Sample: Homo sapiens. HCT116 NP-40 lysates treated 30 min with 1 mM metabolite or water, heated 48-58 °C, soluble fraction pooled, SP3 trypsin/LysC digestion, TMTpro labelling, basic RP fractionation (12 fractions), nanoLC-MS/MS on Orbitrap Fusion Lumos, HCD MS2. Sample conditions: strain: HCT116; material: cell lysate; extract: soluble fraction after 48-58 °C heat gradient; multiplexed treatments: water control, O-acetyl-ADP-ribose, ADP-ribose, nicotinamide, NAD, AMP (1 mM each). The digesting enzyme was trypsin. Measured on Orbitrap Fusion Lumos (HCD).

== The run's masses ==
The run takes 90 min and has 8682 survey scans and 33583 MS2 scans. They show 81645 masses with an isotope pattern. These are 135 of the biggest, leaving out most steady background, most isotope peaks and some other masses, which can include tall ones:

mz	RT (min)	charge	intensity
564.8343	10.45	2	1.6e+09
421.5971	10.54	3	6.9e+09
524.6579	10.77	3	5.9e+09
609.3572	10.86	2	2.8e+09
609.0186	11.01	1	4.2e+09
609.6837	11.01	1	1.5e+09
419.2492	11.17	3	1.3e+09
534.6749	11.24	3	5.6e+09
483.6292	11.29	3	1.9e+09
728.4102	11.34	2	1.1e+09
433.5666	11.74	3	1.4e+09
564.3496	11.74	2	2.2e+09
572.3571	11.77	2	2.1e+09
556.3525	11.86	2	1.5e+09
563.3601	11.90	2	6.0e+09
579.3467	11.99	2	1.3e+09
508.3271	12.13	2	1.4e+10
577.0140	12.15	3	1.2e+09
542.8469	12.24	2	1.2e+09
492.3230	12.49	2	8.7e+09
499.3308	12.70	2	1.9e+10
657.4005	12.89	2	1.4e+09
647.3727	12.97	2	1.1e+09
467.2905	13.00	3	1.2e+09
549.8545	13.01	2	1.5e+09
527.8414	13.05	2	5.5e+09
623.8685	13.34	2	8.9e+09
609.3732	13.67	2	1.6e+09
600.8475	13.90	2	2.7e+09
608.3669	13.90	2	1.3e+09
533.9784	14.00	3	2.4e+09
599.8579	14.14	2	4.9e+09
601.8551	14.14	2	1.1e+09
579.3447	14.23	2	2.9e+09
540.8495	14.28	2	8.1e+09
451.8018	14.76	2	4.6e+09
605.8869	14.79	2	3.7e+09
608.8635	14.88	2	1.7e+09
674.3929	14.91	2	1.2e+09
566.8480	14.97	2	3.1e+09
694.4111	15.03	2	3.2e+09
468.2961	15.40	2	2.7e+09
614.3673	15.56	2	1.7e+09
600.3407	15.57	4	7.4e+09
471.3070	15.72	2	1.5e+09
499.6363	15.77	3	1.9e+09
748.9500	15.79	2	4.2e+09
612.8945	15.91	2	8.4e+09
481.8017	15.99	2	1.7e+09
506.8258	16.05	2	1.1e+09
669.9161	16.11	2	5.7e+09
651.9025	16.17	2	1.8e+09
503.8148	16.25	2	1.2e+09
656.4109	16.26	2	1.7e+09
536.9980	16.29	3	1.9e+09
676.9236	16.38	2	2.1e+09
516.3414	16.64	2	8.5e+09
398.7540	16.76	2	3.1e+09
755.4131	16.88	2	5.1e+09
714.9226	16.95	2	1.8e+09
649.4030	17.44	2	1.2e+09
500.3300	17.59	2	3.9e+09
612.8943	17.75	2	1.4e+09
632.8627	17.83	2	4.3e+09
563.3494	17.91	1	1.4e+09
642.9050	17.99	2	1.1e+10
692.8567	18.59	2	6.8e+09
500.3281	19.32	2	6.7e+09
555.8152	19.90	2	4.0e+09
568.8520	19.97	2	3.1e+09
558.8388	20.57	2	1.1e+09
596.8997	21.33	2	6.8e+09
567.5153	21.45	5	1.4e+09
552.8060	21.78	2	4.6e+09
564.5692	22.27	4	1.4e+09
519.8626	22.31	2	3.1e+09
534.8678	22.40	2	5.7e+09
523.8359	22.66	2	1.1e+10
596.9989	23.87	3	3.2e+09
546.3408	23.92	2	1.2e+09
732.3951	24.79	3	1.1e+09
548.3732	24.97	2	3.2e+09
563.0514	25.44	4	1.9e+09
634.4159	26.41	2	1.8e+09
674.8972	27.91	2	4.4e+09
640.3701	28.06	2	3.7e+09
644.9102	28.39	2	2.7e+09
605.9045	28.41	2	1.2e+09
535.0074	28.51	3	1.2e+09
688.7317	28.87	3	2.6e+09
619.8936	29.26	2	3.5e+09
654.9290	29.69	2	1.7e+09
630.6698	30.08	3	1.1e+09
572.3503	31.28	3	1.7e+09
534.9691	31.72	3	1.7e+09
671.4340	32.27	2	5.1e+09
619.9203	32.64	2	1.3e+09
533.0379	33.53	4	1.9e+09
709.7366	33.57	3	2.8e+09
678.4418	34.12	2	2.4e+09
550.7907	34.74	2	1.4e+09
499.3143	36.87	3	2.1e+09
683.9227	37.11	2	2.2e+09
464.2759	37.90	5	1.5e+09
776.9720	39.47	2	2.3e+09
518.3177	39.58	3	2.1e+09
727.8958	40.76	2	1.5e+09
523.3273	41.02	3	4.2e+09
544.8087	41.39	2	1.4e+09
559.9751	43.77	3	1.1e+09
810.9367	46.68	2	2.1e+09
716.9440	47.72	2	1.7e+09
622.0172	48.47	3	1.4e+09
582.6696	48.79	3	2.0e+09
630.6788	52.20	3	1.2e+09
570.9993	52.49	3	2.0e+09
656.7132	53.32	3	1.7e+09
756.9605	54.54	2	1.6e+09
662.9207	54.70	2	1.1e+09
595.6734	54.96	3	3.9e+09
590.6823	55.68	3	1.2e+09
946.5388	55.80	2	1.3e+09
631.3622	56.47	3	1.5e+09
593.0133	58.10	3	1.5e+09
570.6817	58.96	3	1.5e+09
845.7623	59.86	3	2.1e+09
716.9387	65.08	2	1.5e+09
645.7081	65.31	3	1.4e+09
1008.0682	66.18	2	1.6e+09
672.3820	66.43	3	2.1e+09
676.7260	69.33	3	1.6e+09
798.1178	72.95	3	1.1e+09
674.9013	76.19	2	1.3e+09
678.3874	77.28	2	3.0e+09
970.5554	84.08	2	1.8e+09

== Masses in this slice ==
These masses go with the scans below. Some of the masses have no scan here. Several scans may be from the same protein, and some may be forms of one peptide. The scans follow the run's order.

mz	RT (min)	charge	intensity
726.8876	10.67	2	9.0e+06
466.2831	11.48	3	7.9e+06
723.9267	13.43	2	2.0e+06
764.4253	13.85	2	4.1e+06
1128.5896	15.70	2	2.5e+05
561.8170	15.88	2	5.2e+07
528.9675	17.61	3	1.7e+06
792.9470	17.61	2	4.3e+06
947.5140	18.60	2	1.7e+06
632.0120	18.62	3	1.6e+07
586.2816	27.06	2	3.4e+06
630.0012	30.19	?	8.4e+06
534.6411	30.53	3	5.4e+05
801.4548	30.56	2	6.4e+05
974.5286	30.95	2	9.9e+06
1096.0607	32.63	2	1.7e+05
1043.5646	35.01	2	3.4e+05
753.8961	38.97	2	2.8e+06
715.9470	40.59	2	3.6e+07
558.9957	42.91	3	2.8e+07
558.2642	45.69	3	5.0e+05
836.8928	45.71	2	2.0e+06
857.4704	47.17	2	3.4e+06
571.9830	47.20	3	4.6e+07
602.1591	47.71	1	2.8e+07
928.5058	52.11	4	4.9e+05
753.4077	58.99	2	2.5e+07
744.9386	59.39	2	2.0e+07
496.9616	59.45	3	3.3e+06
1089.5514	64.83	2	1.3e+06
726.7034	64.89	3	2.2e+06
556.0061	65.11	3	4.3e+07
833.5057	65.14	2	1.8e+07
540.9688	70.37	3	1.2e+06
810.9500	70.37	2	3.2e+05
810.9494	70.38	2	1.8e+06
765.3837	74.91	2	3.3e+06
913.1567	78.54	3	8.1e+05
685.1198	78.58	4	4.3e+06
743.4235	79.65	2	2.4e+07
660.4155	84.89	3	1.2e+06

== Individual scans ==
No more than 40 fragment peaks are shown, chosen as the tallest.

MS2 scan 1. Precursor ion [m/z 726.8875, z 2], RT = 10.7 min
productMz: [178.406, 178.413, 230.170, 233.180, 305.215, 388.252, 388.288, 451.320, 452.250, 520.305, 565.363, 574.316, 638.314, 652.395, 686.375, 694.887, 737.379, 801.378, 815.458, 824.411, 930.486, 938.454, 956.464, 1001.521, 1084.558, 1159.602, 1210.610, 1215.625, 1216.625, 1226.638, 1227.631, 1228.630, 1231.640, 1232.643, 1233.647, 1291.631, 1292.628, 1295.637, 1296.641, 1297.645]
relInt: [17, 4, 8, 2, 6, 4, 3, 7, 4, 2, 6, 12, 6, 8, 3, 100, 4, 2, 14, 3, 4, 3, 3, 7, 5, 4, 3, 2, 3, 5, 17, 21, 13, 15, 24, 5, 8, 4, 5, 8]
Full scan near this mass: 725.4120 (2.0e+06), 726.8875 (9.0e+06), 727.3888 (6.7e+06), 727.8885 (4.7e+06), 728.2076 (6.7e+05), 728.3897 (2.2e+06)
Peak identities: y1 = 451.320 | y2 = 565.363 | y3 = 652.395 | y4 = 815.458 | y5 = 930.486 | y6 = 1001.521 | b1 = 452.250 | b3 = 638.314 | b4 = 801.378 | b3-CH4SO = 574.316 | b4-CH4SO = 737.379 | b5-CH4SO = 824.411 | b6-CH4SO = 938.454 | prec-CH4SO++ = 694.887 | whole tag = 305.215
Best hit: (+304.21)-M(+15.99)ADYSNK(+304.21)
Est. probability: 99%
From: Pyruvate dehydrogenase phosphatase regulatory subunit, mitochondrial (PDPR, Q8NCN5)

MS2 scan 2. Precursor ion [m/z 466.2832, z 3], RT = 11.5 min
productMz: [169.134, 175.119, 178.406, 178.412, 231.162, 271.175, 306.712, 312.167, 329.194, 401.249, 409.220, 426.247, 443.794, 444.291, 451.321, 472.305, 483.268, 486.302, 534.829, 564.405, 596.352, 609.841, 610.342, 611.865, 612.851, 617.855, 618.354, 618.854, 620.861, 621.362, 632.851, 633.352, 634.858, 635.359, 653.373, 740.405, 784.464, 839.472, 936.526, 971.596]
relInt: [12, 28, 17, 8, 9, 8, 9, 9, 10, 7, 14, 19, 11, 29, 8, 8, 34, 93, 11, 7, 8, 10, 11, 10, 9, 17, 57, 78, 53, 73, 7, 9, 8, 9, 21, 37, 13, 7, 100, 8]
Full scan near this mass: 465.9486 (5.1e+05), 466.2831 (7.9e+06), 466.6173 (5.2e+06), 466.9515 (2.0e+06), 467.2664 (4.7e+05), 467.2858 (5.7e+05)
Peak identities: y1 = 175.119 | y3 = 329.194 | y4 = 426.247 | y5 = 483.268 | y6 = 596.352 | y7 = 653.373 | y8 = 740.405 | y9 = 839.472 | y10 = 936.526 | b1++ = 231.162 | b5++ = 401.249 | b7 = 971.596 | b7++ = 486.302 | b8++ = 534.829 | b10++ = 611.865 | y3-NH3 = 312.167 | y4-NH3 = 409.220 | b2-NH3++ = 271.175 | b5-NH3 = 784.464
Best hit: (+304.21)-RPVSGLGPPGR
Est. probability: 99%
From: Protein SPT2 homolog (SPTY2D1, Q68D10)

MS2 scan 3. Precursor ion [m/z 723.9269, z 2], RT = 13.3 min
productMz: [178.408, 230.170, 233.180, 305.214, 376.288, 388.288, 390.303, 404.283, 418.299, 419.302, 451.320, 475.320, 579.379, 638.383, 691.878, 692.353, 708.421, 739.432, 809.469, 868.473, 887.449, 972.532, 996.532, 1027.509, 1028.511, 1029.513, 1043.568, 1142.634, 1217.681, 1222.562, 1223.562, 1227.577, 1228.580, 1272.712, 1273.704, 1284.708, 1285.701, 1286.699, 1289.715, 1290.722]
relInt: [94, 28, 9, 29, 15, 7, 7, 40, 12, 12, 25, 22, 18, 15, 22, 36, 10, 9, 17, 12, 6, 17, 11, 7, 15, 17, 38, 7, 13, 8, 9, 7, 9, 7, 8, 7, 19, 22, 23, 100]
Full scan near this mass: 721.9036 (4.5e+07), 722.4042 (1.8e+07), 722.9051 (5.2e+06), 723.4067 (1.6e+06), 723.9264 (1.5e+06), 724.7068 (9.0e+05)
Peak identities: y1 = 451.320 | y2 = 579.379 | y3 = 708.421 | y4 = 809.469 | y5 = 972.532 | y6 = 1043.568 | b1 = 404.283 | b2 = 475.320 | b3 = 638.383 | b4 = 739.432 | b5 = 868.473 | b6 = 996.532 | a1 = 376.288 | whole tag = 305.214
Best hit: (+304.21)-VAYTEQK(+304.21)
Est. probability: 99%
From: Protein disulfide-isomerase A3 (PDIA3, P30101)

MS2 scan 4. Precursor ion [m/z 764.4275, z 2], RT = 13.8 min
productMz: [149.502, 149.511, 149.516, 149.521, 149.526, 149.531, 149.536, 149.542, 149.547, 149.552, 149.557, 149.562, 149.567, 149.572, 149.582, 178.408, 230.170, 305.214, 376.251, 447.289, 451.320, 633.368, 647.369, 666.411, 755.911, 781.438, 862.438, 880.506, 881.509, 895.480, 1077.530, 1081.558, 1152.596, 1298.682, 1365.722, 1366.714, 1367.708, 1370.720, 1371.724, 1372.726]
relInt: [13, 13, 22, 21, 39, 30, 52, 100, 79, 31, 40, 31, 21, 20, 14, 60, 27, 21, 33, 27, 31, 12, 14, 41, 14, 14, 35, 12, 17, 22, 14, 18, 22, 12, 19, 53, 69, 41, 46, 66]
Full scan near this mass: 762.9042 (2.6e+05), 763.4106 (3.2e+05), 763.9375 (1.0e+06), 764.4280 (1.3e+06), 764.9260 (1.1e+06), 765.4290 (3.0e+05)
Peak identities: y1 = 451.320 | y3 = 666.411 | y4 = 781.438 | y5 = 895.480 | y6 = 1081.558 | y7 = 1152.596 | b1 = 376.251 | b2 = 447.289 | b3 = 633.368 | b5 = 862.438 | b7 = 1077.530 | prec-NH3++ = 755.911 | whole tag = 305.214
Best hit: (+304.21)-AAWNDSQK(+304.21)
Est. probability: 99%
From: Trinucleotide repeat-containing gene 6A protein (TNRC6A, Q8NDV7)

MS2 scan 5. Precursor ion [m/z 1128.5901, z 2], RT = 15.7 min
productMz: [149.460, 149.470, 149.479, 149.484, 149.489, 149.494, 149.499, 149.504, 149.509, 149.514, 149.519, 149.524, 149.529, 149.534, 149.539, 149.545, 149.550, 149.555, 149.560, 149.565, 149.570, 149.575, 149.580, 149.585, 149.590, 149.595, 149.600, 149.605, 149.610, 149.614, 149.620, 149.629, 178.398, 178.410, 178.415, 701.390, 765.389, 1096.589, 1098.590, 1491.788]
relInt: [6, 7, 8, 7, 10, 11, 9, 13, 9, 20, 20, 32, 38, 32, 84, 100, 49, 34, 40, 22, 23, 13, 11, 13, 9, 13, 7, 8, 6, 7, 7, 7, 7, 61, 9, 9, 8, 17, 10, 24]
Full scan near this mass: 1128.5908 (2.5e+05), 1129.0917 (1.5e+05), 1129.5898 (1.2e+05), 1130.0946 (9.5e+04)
Peak identities: y10 = 1098.590 | y14 = 1491.788 | b4 = 765.389 | b4-CH4SO = 701.390 | prec-CH4SO++ = 1096.589
Best hit: (+304.21)-GM(+15.99)QQPPAQPLSSSQPNLR
Est. probability: 60%
From: Trinucleotide repeat-containing gene 6A protein (TNRC6A, Q8NDV7), if the peptide is right

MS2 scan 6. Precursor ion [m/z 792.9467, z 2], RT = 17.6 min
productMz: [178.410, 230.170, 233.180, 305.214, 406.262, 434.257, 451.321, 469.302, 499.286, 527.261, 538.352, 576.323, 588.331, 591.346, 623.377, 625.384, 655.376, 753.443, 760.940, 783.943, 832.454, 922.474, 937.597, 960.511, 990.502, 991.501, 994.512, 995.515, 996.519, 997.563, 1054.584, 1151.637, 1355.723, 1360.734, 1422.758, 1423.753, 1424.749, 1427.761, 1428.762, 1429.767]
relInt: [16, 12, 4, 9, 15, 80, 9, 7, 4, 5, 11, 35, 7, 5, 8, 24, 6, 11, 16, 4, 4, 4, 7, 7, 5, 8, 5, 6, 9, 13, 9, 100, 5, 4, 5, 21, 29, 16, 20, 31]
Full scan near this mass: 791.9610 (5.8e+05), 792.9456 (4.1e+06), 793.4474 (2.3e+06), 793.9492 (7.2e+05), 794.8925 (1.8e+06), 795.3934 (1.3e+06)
Peak identities: y1 = 451.321 | y2 = 538.352 | y3 = 625.384 | y4 = 753.443 | y6 = 997.563 | y6++ = 499.286 | y7 = 1054.584 | y8 = 1151.637 | y8++ = 576.323 | b1 = 434.257 | b3 = 588.331 | b5 = 832.454 | b6 = 960.511 | a1 = 406.262 | prec-H2O++ = 783.943 | PGPFQ internal = 527.261 | whole tag = 305.214
Best hit: (+304.21)-EPGPFQSSK(+304.21)
Est. probability: 99%
From: Vacuolar protein-sorting-associated protein 36 (VPS36, Q86VN1)

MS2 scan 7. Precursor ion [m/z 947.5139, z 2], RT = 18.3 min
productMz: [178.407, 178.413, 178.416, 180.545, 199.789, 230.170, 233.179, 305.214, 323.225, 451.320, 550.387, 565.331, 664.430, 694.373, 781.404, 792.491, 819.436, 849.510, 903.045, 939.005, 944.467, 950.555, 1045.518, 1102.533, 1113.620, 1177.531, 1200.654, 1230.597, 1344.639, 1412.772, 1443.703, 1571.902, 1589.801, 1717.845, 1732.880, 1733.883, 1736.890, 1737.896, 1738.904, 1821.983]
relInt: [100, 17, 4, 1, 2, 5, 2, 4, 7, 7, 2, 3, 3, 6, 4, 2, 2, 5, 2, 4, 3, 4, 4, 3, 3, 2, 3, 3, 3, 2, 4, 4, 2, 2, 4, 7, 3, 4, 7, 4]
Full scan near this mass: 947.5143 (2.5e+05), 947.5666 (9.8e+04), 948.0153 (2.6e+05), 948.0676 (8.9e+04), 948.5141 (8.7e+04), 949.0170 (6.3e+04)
Peak identities: y1 = 451.320 | y2 = 550.387 | y3 = 664.430 | y4 = 792.491 | y5 = 849.510 | y6 = 950.555 | y7 = 1113.620 | y8 = 1200.654 | b2 = 565.331 | b3 = 694.373 | b4 = 781.404 | b5 = 944.467 | b6 = 1045.518 | b7 = 1102.533 | b8 = 1230.597 | b9 = 1344.639 | b10 = 1443.703 | prec-NH3++ = 939.005 | whole tag = 305.214
Best hit: (+304.21)-PYESYTGQNVK(+304.21)
Est. probability: 99%
From: Vacuolar protein sorting-associated protein 26B (VPS26B, Q4G0F5)

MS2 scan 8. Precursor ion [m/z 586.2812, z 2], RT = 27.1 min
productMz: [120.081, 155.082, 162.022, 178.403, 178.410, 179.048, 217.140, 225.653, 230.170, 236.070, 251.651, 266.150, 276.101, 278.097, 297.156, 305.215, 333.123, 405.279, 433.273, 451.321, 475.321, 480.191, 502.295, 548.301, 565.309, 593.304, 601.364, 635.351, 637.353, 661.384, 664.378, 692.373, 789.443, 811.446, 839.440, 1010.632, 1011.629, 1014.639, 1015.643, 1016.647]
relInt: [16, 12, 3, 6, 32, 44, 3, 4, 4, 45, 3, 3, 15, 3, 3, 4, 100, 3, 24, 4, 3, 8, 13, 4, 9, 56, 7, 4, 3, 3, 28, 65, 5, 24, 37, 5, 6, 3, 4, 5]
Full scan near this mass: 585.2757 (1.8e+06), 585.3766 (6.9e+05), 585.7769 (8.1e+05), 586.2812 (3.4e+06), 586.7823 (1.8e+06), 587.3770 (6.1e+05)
Peak identities: y1 = 179.048 | y2 = 236.070 | y3 = 333.123 | y4 = 480.191 | b1 = 433.273 | b2 = 593.304 | b3 = 692.373 | b4 = 839.440 | a1 = 405.279 | a2 = 565.309 | a3 = 664.378 | a4 = 811.446 | PG internal = 155.082 | immonium F = 120.081 | whole tag = 305.215
Best hit: (+304.21)-QC(+57.02)VFPGC(+57.02)
Est. probability: 99%
From: Protein phosphatase methylesterase 1 (PPME1, Q9Y570)

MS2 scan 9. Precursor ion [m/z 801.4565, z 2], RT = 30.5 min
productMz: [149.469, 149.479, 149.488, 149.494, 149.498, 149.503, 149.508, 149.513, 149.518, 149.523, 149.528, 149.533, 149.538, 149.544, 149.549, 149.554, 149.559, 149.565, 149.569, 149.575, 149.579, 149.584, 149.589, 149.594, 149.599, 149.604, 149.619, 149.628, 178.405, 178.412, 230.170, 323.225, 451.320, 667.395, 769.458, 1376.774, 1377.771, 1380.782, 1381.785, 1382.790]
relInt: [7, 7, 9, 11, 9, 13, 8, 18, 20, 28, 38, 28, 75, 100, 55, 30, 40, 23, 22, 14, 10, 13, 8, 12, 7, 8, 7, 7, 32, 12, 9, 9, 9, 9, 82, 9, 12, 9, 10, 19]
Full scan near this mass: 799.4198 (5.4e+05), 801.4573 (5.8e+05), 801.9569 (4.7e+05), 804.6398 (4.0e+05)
Peak identities: y1 = 451.320 | y3 = 667.395 | prec-CH4SO++ = 769.458
Best hit: (+304.21)-GLM(+15.99)EAISEK(+304.21)
Est. probability: 90%
From: Grainyhead-like protein 2 homolog (GRHL2, Q6ISB3)

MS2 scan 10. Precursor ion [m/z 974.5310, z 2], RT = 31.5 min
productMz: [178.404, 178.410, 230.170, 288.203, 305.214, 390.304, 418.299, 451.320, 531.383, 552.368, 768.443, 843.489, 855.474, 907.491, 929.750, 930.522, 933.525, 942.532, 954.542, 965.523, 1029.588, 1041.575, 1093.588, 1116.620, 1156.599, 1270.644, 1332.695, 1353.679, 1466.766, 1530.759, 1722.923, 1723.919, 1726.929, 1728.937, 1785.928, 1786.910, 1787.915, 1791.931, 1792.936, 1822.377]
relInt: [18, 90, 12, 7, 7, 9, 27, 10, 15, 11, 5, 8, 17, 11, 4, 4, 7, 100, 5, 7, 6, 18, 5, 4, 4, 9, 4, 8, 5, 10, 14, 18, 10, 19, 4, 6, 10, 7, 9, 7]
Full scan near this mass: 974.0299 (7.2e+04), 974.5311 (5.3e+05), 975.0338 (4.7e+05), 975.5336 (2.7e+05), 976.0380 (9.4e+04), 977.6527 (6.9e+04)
Peak identities: y1 = 451.320 | y2 = 552.368 | y4 = 768.443 | y5 = 855.474 | y6 = 954.542 | y7 = 1041.575 | y8 = 1156.599 | y9 = 1270.644 | y11 = 1530.759 | b1 = 418.299 | b2 = 531.383 | b5 = 907.491 | b7 = 1093.588 | y10-CH4SO = 1353.679 | y11-CH4SO = 1466.766 | b5-CH4SO = 843.489 | b6-CH4SO = 930.522 | b7-CH4SO = 1029.588 | b8-CH4SO = 1116.620 | b10-CH4SO = 1332.695 | a1 = 390.304 | prec-CH4SO++ = 942.532 | prec-H2O++ = 965.523 | whole tag = 305.214
Best hit: (+304.21)-LLM(+15.99)NDSVSSETK(+304.21)
Est. probability: 99%
From: AP-4 complex subunit epsilon-1 (AP4E1, Q9UPM8)

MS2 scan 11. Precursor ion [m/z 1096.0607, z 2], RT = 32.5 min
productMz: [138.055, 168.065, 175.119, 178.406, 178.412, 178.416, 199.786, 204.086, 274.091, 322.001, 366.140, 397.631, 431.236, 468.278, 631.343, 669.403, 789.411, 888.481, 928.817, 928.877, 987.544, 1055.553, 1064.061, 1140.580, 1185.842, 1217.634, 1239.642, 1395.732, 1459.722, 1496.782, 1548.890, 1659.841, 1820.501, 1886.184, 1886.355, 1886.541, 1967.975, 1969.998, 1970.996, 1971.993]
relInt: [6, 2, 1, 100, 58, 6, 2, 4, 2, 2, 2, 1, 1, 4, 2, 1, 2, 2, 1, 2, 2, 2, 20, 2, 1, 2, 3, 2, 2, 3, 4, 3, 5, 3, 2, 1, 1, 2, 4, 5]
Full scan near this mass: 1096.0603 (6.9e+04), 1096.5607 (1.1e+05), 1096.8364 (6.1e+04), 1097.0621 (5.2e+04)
Peak identities: y1 = 175.119 | y13 = 1459.722 | b1 = 468.278 | b2 = 631.343 | b4 = 789.411 | b5 = 888.481 | b6 = 987.544 | y6-CH4SO = 669.403 | y10-CH4SO = 1140.580 | y11-CH4SO = 1239.642 | y13-CH4SO = 1395.732 | y14-CH4SO = 1496.782 | y15-CH4SO = 1659.841 | prec-CH4SO++ = 1064.061
Best hit: (+304.21)-YYTGVVNNNEM(+15.99)VALQR
Est. probability: 90%
From: Helicase-like transcription factor (HLTF, Q14527)

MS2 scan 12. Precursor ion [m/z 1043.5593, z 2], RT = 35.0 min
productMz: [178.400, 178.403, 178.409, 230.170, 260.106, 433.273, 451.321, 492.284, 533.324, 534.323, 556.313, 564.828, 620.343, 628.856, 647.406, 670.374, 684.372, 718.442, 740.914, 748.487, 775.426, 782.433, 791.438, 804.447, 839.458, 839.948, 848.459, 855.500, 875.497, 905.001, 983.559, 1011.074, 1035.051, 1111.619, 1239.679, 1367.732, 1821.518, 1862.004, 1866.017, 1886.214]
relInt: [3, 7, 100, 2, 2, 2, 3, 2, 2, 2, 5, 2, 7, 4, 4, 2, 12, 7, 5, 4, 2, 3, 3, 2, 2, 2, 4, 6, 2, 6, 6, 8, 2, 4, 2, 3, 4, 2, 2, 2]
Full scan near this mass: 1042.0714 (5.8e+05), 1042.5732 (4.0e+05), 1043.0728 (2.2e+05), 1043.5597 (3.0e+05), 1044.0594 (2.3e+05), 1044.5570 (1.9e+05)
Peak identities: b1 = 433.273 | b2 = 534.323 | b3 = 647.406 | b4 = 718.442 | b5 = 855.500 | b6 = 983.559 | b7 = 1111.619 | b7++ = 556.313 | b8 = 1239.679 | b8++ = 620.343 | b9 = 1367.732 | b9++ = 684.372 | b10++ = 740.914 | b11++ = 791.438 | b12++ = 848.459 | b13++ = 905.001 | y2-H2O = 260.106 | b11-H2O++ = 782.433 | b12-H2O++ = 839.458 | b12-NH3++ = 839.948 | prec-NH3++ = 1035.051
Best hit: (+304.21)-QTIAHQQQQLTNLQM
Est. probability: 99%
From: Poly(U)-binding-splicing factor PUF60 (PUF60, Q9UHX1)

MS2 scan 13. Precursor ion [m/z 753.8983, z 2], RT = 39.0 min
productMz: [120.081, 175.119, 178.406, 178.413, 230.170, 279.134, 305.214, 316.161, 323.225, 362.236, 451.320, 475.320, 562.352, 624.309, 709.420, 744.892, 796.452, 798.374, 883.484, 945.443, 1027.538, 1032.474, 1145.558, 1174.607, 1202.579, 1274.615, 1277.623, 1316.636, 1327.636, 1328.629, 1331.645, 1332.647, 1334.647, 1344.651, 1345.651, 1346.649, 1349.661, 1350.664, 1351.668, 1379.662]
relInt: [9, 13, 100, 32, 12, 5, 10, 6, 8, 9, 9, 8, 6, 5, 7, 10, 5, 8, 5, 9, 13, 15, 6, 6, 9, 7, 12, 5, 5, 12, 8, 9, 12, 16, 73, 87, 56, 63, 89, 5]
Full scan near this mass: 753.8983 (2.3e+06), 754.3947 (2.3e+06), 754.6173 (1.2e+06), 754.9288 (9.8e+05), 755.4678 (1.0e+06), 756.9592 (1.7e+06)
Peak identities: y1 = 175.119 | y6 = 624.309 | y8 = 798.374 | y9 = 945.443 | y10 = 1032.474 | y11 = 1145.558 | b1 = 362.236 | b2 = 475.320 | b3 = 562.352 | b4 = 709.420 | b5 = 796.452 | b6 = 883.484 | b8 = 1027.538 | b9 = 1174.607 | y3-NH3 = 316.161 | prec-H2O++ = 744.892 | immonium F = 120.081 | whole tag = 305.214
Best hit: (+304.21)-GLSFSSSGFTGR
Est. probability: 99%
From: AP-4 complex subunit epsilon-1 (AP4E1, Q9UPM8)

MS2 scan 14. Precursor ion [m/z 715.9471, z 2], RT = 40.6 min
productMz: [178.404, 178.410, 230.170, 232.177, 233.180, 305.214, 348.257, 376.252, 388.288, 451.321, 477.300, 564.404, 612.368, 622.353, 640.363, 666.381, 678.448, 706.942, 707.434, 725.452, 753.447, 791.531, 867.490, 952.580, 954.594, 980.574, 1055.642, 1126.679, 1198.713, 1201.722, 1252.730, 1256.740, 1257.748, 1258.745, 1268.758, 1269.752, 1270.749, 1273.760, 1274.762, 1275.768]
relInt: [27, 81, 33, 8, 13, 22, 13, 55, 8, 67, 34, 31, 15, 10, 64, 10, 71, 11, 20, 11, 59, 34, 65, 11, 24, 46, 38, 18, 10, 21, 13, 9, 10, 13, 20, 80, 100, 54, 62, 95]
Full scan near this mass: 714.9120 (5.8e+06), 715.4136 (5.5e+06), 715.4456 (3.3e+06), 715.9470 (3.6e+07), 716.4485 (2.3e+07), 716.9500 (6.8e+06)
Peak identities: y1 = 451.321 | y2 = 564.404 | y3 = 678.448 | y4 = 791.531 | y5 = 954.594 | y6 = 1055.642 | b1 = 376.252 | b2 = 477.300 | b3 = 640.363 | b4 = 753.447 | b5 = 867.490 | b6 = 980.574 | b3-H2O = 622.353 | a1 = 348.257 | a3 = 612.368 | a4 = 725.452 | a6 = 952.580 | prec-H2O++ = 706.942 | prec-NH3++ = 707.434 | whole tag = 305.214
Best hit: (+304.21)-ATYINLK(+304.21)
Est. probability: 99%
From: CUE domain-containing protein 2 (CUEDC2, Q9H467)

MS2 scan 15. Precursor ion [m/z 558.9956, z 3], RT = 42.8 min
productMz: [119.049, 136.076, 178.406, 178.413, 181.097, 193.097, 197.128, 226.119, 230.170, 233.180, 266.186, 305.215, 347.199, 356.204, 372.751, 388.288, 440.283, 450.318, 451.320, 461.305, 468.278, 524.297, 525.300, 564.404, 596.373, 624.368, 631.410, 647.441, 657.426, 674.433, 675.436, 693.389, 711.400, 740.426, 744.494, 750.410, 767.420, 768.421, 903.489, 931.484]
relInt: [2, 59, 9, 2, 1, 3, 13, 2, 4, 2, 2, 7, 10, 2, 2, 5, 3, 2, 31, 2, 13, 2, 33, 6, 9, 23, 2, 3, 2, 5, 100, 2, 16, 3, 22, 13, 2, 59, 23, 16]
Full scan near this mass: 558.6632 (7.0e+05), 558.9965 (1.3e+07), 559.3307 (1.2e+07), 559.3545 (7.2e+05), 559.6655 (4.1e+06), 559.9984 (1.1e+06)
Peak identities: y1 = 451.320 | y2 = 564.404 | y3 = 647.441 | y4 = 744.494 | y4++ = 372.751 | b1 = 468.278 | b2 = 525.300 | b3 = 624.368 | b4 = 711.400 | b5 = 768.421 | b6 = 931.484 | b4-H2O = 693.389 | b5-H2O = 750.410 | a1 = 440.283 | a3 = 596.373 | a5 = 740.426 | a6 = 903.489 | PT(-18.01) internal = 181.097 | T(-18.01)L internal = 197.128 | immonium Y = 136.076 | whole tag = 305.215
Best hit: (+304.21)-YGVSGYPT(-18.01)LK(+304.21)
Est. probability: 90%
From: Protein disulfide-isomerase A3 (PDIA3, P30101)

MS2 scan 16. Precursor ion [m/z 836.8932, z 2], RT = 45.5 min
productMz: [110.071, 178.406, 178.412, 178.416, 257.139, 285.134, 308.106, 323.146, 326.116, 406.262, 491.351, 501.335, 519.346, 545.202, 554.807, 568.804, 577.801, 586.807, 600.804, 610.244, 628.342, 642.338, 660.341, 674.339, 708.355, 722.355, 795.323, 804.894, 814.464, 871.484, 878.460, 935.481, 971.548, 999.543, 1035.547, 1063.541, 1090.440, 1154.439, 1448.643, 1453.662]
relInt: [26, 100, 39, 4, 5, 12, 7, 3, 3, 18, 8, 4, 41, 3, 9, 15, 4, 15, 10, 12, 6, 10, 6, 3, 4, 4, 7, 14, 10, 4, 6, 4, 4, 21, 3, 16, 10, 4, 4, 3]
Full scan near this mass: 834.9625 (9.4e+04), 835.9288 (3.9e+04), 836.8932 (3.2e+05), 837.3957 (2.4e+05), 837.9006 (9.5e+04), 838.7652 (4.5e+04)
Peak identities: y2 = 326.116 | y4 = 610.244 | y6 = 795.323 | y9 = 1154.439 | b1 = 406.262 | b2 = 519.346 | b5 = 878.460 | b6 = 935.481 | b7 = 1063.541 | b8++ = 600.804 | b9++ = 674.339 | y2-H2O = 308.106 | y9-CH4SO = 1090.440 | b2-H2O = 501.335 | b5-CH4SO = 814.464 | b6-CH4SO = 871.484 | b7-CH4SO = 999.543 | a2 = 491.351 | a7 = 1035.547 | prec-CH4SO++ = 804.894 | GQH internal = 323.146 | PM(+15.99)DGQ internal = 545.202 | immonium H = 110.071
Best hit: (+304.21)-TIPM(+15.99)DGQHFC(+57.02)F
Est. probability: 98%
From: Aldehyde dehydrogenase X, mitochondrial (ALDH1B1, P30837)

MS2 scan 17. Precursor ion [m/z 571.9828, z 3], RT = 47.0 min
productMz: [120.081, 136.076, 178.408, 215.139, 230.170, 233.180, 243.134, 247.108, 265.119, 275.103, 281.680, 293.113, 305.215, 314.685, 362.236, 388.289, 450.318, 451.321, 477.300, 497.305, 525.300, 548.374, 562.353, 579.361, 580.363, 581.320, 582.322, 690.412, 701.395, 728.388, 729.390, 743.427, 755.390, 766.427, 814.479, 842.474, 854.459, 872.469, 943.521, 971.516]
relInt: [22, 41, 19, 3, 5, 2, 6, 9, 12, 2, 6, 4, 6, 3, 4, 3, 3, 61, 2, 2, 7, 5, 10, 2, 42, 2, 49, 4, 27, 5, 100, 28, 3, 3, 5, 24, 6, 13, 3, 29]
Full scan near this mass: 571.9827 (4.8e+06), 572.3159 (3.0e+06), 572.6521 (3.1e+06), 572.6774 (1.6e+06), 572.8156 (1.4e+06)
Peak identities: y1 = 451.321 | y2 = 580.363 | y3 = 743.427 | y4 = 872.469 | b1 = 362.236 | b2 = 525.300 | b3 = 582.322 | b4 = 729.390 | b5 = 842.474 | b6 = 971.516 | y2-H2O = 562.353 | y2-H2O++ = 281.680 | y4-H2O = 854.459 | a2 = 497.305 | a4 = 701.395 | a5 = 814.479 | a6 = 943.521 | IE-CO internal = 215.139 | IE internal = 243.134 | EY-CO internal = 265.119 | EY-H2O internal = 275.103 | EY internal = 293.113 | immonium F = 120.081 | immonium Y = 136.076 | whole tag = 305.215
Best hit: (+304.21)-GYGFIEYEK(+304.21)
Est. probability: 99%
From: Poly(U)-binding-splicing factor PUF60 (PUF60, Q9UHX1)

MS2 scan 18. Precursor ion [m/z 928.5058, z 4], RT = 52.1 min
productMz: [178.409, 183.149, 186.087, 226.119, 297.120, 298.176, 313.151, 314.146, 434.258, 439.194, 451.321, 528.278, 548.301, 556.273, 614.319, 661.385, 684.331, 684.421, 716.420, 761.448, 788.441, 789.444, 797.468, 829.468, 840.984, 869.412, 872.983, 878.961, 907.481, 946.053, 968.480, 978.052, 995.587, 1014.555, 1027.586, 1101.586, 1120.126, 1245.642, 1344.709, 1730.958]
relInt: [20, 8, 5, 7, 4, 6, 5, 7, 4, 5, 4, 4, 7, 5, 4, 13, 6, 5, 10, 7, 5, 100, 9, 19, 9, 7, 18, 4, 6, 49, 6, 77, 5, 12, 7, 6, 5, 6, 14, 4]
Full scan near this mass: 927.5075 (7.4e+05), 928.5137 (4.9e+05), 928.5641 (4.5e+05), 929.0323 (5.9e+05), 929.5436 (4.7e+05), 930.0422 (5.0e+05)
Peak identities: y1 = 451.321 | y9++ = 716.420 | y11++ = 829.468 | y12++ = 872.983 | y14++ = 978.052 | y15++ = 1027.586 | y17++ = 1120.126 | b1 = 434.258 | b2 = 548.301 | b3 = 661.385 | b4 = 789.444 | b6 = 1014.555 | b7 = 1101.586 | b9 = 1245.642 | b10 = 1344.709 | y9-CH4SO++ = 684.421 | y11-CH4SO++ = 797.468 | y12-CH4SO++ = 840.984 | y14-CH4SO++ = 946.053 | y15-CH4SO++ = 995.587 | a4 = 761.448 | QG internal = 186.087 | QP internal = 226.119 | PIS internal = 298.176 | PQS internal = 313.151 | QGQ internal = 314.146 | PQSSGV internal = 556.273
Best hit: (+304.21)-ENLQPQSSGVQGQVPISPEPLQRPEM(+15.99)LK(+304.21)
Est. probability: 99%
From: CUE domain-containing protein 2 (CUEDC2, Q9H467)

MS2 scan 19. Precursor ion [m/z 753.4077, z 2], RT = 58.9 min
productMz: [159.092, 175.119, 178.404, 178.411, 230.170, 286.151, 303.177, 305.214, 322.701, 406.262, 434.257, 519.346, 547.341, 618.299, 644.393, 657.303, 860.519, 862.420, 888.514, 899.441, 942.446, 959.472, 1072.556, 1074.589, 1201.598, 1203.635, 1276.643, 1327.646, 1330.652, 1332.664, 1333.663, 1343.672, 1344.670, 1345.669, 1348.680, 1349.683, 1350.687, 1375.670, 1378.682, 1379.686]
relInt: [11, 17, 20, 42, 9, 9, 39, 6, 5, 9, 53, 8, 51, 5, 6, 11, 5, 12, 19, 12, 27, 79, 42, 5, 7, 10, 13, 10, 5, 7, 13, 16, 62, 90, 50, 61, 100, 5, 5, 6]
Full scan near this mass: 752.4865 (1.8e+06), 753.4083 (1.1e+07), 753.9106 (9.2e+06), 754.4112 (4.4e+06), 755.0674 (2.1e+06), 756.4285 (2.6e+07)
Peak identities: y1 = 175.119 | y2 = 303.177 | y4 = 618.299 | y6 = 862.420 | y7 = 959.472 | y8 = 1072.556 | b1 = 434.257 | b2 = 547.341 | b3 = 644.393 | b5 = 888.514 | b6 = 1074.589 | b7 = 1203.635 | y2-NH3 = 286.151 | y7-NH3 = 942.446 | a1 = 406.262 | a2 = 519.346 | a5 = 860.519 | PPFWE internal = 657.303 | immonium W = 159.092 | whole tag = 305.214
Best hit: (+304.21)-ELPPFWEQR
Est. probability: 99%
From: Helicase-like transcription factor (HLTF, Q14527)

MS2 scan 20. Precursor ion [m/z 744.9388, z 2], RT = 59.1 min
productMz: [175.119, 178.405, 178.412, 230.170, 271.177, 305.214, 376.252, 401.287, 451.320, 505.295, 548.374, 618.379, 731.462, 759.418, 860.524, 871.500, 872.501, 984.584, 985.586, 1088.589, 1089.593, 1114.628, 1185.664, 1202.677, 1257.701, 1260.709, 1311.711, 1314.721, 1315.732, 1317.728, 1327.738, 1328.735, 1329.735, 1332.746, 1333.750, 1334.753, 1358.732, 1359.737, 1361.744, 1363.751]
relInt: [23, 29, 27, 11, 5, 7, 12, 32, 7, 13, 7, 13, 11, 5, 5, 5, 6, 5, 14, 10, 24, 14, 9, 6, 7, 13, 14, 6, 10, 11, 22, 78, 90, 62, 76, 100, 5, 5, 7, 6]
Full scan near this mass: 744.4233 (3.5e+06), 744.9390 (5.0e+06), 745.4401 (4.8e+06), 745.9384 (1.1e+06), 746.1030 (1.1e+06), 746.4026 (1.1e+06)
Peak identities: y1 = 175.119 | y3 = 401.287 | y8 = 871.500 | y9 = 984.584 | b1 = 376.252 | b2 = 505.295 | b3 = 618.379 | b4 = 731.462 | b8 = 1088.589 | y2-NH3 = 271.177 | whole tag = 305.214
Best hit: (+304.21)-AELLQGGDLLR
Est. probability: 99%
From: Vesicle transport protein SEC20 (BNIP1, Q12981)

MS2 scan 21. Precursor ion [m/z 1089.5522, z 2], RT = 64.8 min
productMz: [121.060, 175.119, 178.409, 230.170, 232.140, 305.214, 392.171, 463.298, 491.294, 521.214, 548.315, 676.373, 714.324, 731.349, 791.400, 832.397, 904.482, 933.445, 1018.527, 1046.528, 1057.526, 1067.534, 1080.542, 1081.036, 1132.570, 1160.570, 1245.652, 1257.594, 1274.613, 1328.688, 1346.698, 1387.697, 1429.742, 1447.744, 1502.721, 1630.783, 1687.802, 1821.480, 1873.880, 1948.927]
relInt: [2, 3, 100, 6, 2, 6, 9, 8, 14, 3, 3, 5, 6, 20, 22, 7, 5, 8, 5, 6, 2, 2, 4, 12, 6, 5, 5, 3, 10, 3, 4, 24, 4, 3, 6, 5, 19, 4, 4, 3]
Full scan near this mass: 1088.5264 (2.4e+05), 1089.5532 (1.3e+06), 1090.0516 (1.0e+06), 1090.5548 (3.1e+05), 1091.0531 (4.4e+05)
Peak identities: y1 = 175.119 | y2 = 232.140 | y3 = 392.171 | y4 = 521.214 | y6 = 731.349 | y7 = 832.397 | y8 = 933.445 | y9 = 1046.528 | y10 = 1160.570 | y11 = 1274.613 | y12 = 1387.697 | y13 = 1502.721 | y14 = 1630.783 | y15 = 1687.802 | b1 = 491.294 | b2 = 548.315 | b3 = 676.373 | b4 = 791.400 | b5 = 904.482 | b6 = 1018.527 | b7 = 1132.570 | b8 = 1245.652 | b9 = 1346.698 | b10 = 1447.744 | y6-NH3 = 714.324 | y11-NH3 = 1257.594 | b9-H2O = 1328.688 | b10-H2O = 1429.742 | a1 = 463.298 | prec-H2O++ = 1080.542 | prec-NH3++ = 1081.036 | whole tag = 305.214
Best hit: (+304.21)-WGQDINNLTTPLEC(+57.02)GR
Est. probability: 99%
From: Pyruvate dehydrogenase phosphatase regulatory subunit, mitochondrial (PDPR, Q8NCN5)

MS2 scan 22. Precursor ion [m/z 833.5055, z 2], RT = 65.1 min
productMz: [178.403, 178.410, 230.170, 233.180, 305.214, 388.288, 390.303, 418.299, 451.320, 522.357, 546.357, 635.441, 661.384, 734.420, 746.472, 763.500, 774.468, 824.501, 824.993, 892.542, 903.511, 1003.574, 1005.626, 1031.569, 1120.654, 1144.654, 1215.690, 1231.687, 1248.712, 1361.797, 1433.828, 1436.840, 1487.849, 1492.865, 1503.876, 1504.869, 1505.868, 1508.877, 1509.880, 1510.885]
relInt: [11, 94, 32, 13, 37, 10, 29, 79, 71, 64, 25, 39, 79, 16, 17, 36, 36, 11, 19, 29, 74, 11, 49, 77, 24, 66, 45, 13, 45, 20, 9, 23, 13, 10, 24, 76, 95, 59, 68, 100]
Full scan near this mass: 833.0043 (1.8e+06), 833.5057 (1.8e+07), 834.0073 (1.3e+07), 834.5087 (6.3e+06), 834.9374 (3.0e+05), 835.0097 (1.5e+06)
Peak identities: y1 = 451.320 | y2 = 522.357 | y3 = 635.441 | y4 = 763.500 | y5 = 892.542 | y6 = 1005.626 | y7 = 1120.654 | y8 = 1248.712 | b1 = 418.299 | b2 = 546.357 | b3 = 661.384 | b4 = 774.468 | b5 = 903.511 | b6 = 1031.569 | b7 = 1144.654 | b8 = 1215.690 | y4-NH3 = 746.472 | y8-NH3 = 1231.687 | a1 = 390.303 | a6 = 1003.574 | prec-H2O++ = 824.501 | prec-NH3++ = 824.993 | whole tag = 305.214
Best hit: (+304.21)-IQDLEQLAK(+304.21)
Est. probability: 99%
From: Vesicle transport protein SEC20 (BNIP1, Q12981)

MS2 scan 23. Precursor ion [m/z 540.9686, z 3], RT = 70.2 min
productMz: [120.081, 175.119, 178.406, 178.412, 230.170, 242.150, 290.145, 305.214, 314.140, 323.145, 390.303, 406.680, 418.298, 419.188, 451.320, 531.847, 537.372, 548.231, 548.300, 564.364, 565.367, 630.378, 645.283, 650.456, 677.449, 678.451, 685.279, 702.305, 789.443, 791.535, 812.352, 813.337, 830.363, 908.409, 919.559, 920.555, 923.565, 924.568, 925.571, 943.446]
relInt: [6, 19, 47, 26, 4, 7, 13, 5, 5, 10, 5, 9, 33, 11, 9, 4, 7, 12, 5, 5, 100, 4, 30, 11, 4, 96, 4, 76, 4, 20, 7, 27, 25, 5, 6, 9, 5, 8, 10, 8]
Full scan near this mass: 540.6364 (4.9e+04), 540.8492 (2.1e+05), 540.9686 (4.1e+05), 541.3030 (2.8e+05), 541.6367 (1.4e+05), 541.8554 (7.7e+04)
Peak identities: y1 = 175.119 | y2 = 290.145 | y3 = 419.188 | y4 = 548.231 | y5 = 645.283 | y5++ = 323.145 | y6 = 702.305 | y7 = 830.363 | y8 = 943.446 | b1 = 418.298 | b2 = 565.367 | b3 = 678.451 | b4 = 791.535 | y5-H2O++ = 314.140 | y6-NH3 = 685.279 | y7-H2O = 812.352 | y7-NH3 = 813.337 | y7-H2O++ = 406.680 | a1 = 390.303 | a2 = 537.372 | a3 = 650.456 | LQ internal = 242.150 | immonium F = 120.081 | whole tag = 305.214
Best hit: (+304.21)-LFILQGPEEDR
Est. probability: 99%
From: Kanadaptin (SLC4A1AP, Q9BWU0)

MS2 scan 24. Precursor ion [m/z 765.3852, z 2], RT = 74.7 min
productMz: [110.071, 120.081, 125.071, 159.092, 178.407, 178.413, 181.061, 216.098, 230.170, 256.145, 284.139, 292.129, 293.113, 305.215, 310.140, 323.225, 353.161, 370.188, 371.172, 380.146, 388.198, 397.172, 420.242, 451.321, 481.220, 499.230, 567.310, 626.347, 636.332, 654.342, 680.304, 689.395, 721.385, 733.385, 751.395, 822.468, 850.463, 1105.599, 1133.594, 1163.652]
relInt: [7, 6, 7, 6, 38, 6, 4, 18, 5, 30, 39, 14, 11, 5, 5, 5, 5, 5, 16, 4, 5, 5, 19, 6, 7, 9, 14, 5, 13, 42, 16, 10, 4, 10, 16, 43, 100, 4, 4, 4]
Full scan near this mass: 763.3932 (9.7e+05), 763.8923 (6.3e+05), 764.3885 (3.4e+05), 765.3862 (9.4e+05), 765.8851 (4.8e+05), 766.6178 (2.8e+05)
Peak identities: y2 = 310.140 | y3 = 397.172 | y5 = 680.304 | b1 = 420.242 | b2 = 567.310 | b3 = 654.342 | b4 = 751.395 | b5 = 850.463 | b7 = 1133.594 | y2-H2O = 292.129 | y2-NH3 = 293.113 | y3-NH3 = 380.146 | b3-H2O = 636.332 | b4-H2O = 733.385 | a3 = 626.347 | a5 = 822.468 | a7 = 1105.599 | SQ internal = 216.098 | PW-CO internal = 256.145 | PW internal = 284.139 | PWS-H2O internal = 353.161 | PWS internal = 371.172 | PWSQ internal = 499.230 | immonium F = 120.081 | immonium W = 159.092 | whole tag = 305.215
Best hit: (+304.21)-DFSPVPWSQY
Est. probability: 99%
From: Protein phosphatase methylesterase 1 (PPME1, Q9Y570)

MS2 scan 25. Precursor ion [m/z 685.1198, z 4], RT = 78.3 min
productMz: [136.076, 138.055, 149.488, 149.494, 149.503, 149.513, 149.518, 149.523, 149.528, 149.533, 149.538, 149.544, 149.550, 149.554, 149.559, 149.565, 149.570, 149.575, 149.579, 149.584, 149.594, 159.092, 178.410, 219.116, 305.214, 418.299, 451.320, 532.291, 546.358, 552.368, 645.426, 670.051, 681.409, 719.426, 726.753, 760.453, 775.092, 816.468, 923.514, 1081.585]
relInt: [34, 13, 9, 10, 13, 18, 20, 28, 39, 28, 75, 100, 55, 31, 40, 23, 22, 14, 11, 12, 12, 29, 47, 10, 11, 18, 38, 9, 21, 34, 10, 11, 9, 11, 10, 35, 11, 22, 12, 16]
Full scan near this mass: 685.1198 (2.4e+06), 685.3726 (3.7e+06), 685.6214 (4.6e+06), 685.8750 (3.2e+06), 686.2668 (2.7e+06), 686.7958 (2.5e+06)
Peak identities: y1 = 451.320 | y2 = 552.368 | y3 = 681.409 | b1 = 418.299 | b2 = 546.358 | b3 = 645.426 | b4 = 760.453 | b5 = 923.514 | b7 = 1081.585 | immonium Y = 136.076 | whole tag = 305.214
Best hit: (+304.21)-LQVDYTGLIQSYEQNETK(+304.21)
Est. probability: 99%
From: Thyroid receptor-interacting protein 11 (TRIP11, Q15643)

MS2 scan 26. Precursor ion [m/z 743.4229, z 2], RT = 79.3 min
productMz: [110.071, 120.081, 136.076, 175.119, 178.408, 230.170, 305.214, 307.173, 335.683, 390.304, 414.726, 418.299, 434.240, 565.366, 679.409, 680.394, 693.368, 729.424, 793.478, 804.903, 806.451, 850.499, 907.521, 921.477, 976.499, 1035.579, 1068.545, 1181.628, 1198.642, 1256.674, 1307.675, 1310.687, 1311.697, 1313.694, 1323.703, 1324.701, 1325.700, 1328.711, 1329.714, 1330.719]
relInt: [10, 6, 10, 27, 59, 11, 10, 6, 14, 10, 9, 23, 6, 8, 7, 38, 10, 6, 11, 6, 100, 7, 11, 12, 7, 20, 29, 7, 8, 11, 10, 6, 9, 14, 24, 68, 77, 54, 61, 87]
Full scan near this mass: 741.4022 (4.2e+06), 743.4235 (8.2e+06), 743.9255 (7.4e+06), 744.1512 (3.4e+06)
Peak identities: y1 = 175.119 | y6 = 693.368 | y7 = 806.451 | y8 = 921.477 | y9 = 1068.545 | b1 = 418.299 | b2 = 565.366 | b3 = 680.394 | b4 = 793.478 | b5 = 850.499 | b6 = 907.521 | b7 = 1035.579 | b8 = 1198.642 | y3-NH3 = 434.240 | a1 = 390.304 | immonium F = 120.081 | immonium Y = 136.076 | whole tag = 305.214
Best hit: (+304.21)-LFDLGGQYLR
Est. probability: 99%
From: Poly(U)-binding-splicing factor PUF60 (PUF60, Q9UHX1)

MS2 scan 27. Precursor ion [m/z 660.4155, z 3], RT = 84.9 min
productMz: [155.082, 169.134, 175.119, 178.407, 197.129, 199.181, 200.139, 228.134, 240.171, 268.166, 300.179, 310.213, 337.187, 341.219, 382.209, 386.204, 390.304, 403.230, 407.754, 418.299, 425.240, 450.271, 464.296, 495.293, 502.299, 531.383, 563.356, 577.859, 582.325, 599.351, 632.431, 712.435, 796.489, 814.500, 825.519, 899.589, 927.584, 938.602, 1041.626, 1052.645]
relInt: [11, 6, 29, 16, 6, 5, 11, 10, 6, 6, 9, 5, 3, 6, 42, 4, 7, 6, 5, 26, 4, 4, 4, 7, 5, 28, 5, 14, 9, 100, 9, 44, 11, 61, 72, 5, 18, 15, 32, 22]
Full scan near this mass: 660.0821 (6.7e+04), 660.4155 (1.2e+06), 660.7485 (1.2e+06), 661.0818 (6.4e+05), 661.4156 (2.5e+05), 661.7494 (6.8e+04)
Peak identities: y1 = 175.119 | y3 = 403.230 | y4 = 502.299 | y5 = 599.351 | y5++ = 300.179 | y6 = 712.435 | y7 = 825.519 | y8 = 938.602 | y9 = 1052.645 | b1 = 418.299 | b2 = 531.383 | b5 = 814.500 | b6 = 927.584 | b7 = 1041.626 | y3-NH3 = 386.204 | y5-NH3 = 582.325 | b5-H2O = 796.489 | a1 = 390.304 | a3 = 632.431 | a6 = 899.589 | PG internal = 155.082 | PV-CO internal = 169.134 | PV internal = 197.129 | LN-CO internal = 200.139 | LN internal = 228.134 | PGL internal = 268.166 | IPV internal = 310.213 | LNI internal = 341.219 | PGLN internal = 382.209 | PVLD internal = 425.240 | PGLNI internal = 495.293
Best hit: (+304.21)-ILEPGLNILIPVLDR
Est. probability: 99%
From: Stomatin-like protein 2, mitochondrial (STOML2, Q9UJZ1)

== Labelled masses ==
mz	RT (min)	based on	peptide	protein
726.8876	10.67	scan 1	(+304.21)-M(+15.99)ADYSNK(+304.21)	PDPR
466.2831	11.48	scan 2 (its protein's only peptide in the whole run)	(+304.21)-RPVSGLGPPGR	SPTY2D1 (rests on one peptide)
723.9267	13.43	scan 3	(+304.21)-VAYTEQK(+304.21)	PDIA3
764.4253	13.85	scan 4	(+304.21)-AAWNDSQK(+304.21)	TNRC6A
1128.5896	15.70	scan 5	(+304.21)-GM(+15.99)QQPPAQPLSSSQPNLR (uncertain)	TNRC6A, if the peptide is right
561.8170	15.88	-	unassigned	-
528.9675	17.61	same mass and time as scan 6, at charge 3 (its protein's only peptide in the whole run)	(+304.21)-EPGPFQSSK(+304.21)	VPS36 (rests on one peptide)
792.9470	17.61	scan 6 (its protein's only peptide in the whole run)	(+304.21)-EPGPFQSSK(+304.21)	VPS36 (rests on one peptide)
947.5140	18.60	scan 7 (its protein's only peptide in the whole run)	(+304.21)-PYESYTGQNVK(+304.21)	VPS26B (rests on one peptide)
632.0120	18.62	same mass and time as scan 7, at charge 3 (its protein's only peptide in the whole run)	(+304.21)-PYESYTGQNVK(+304.21)	VPS26B (rests on one peptide)
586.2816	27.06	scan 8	(+304.21)-QC(+57.02)VFPGC(+57.02)	PPME1
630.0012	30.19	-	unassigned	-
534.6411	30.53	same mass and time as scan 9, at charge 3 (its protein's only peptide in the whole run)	(+304.21)-GLM(+15.99)EAISEK(+304.21)	GRHL2 (rests on one peptide)
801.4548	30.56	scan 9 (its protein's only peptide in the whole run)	(+304.21)-GLM(+15.99)EAISEK(+304.21)	GRHL2 (rests on one peptide)
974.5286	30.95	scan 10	(+304.21)-LLM(+15.99)NDSVSSETK(+304.21)	AP4E1
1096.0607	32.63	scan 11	(+304.21)-YYTGVVNNNEM(+15.99)VALQR	HLTF
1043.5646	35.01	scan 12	(+304.21)-QTIAHQQQQLTNLQM	PUF60
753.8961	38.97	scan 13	(+304.21)-GLSFSSSGFTGR	AP4E1
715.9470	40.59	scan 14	(+304.21)-ATYINLK(+304.21)	CUEDC2
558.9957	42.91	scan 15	(+304.21)-YGVSGYPT(-18.01)LK(+304.21)	PDIA3
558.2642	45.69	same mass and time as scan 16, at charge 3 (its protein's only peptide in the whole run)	(+304.21)-TIPM(+15.99)DGQHFC(+57.02)F	ALDH1B1 (rests on one peptide)
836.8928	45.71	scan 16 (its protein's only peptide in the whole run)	(+304.21)-TIPM(+15.99)DGQHFC(+57.02)F	ALDH1B1 (rests on one peptide)
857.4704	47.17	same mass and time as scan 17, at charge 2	(+304.21)-GYGFIEYEK(+304.21)	PUF60
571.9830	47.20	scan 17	(+304.21)-GYGFIEYEK(+304.21)	PUF60
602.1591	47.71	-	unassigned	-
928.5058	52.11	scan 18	(+304.21)-ENLQPQSSGVQGQVPISPEPLQRPEM(+15.99)LK(+304.21)	CUEDC2
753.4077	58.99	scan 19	(+304.21)-ELPPFWEQR	HLTF
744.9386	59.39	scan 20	(+304.21)-AELLQGGDLLR	BNIP1
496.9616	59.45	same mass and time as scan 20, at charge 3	(+304.21)-AELLQGGDLLR	BNIP1
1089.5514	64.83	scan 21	(+304.21)-WGQDINNLTTPLEC(+57.02)GR	PDPR
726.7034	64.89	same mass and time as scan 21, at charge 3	(+304.21)-WGQDINNLTTPLEC(+57.02)GR	PDPR
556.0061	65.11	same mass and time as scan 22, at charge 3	(+304.21)-IQDLEQLAK(+304.21)	BNIP1
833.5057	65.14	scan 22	(+304.21)-IQDLEQLAK(+304.21)	BNIP1
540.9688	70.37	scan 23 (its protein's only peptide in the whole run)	(+304.21)-LFILQGPEEDR	SLC4A1AP (rests on one peptide)
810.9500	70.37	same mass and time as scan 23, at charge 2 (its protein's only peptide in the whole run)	(+304.21)-LFILQGPEEDR	SLC4A1AP (rests on one peptide)
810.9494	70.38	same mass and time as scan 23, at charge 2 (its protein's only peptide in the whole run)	(+304.21)-LFILQGPEEDR	SLC4A1AP (rests on one peptide)
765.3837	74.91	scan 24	(+304.21)-DFSPVPWSQY	PPME1
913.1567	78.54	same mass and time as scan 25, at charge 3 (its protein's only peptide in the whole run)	(+304.21)-LQVDYTGLIQSYEQNETK(+304.21)	TRIP11 (rests on one peptide)
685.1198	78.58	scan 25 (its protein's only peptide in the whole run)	(+304.21)-LQVDYTGLIQSYEQNETK(+304.21)	TRIP11 (rests on one peptide)
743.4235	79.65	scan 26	(+304.21)-LFDLGGQYLR	PUF60
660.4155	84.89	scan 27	(+304.21)-ILEPGLNILIPVLDR	STOML2

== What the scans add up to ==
- Scans 1 and 21: 2 peptides of Pyruvate dehydrogenase phosphatase regulatory subunit, mitochondrial (PDPR, Q8NCN5). These scans cover residues 101-107 and 722-737 of its 879 residues.
- Scans 3 and 15: 2 peptides of Protein disulfide-isomerase A3 (PDIA3, P30101). These scans cover residues 95-104 and 220-226 of its 505 residues.
- Scans 8 and 24: 2 peptides of Protein phosphatase methylesterase 1 (PPME1, Q9Y570). These scans cover residues 40-49 and 380-386 of its 386 residues.
- Scans 10 and 13: 2 peptides of AP-4 complex subunit epsilon-1 (AP4E1, Q9UPM8). These scans cover residues 540-551 and 663-674 of its 1137 residues.
- Scans 11 and 19: 2 peptides of Helicase-like transcription factor (HLTF, Q14527). These scans cover residues 72-87 and 259-267 of its 1009 residues.
- Scans 12, 17 and 26: 3 peptides of Poly(U)-binding-splicing factor PUF60 (PUF60, Q9UHX1). These scans cover residues 86-100, 268-276 and 289-298 of its 559 residues.
- Scans 14 and 18: 2 peptides of CUE domain-containing protein 2 (CUEDC2, Q9H467). These scans cover residues 94-121 and 273-279 of its 287 residues.
- Scans 20 and 22: 2 peptides of Vesicle transport protein SEC20 (BNIP1, Q12981). These scans cover residues 58-66 and 112-122 of its 228 residues.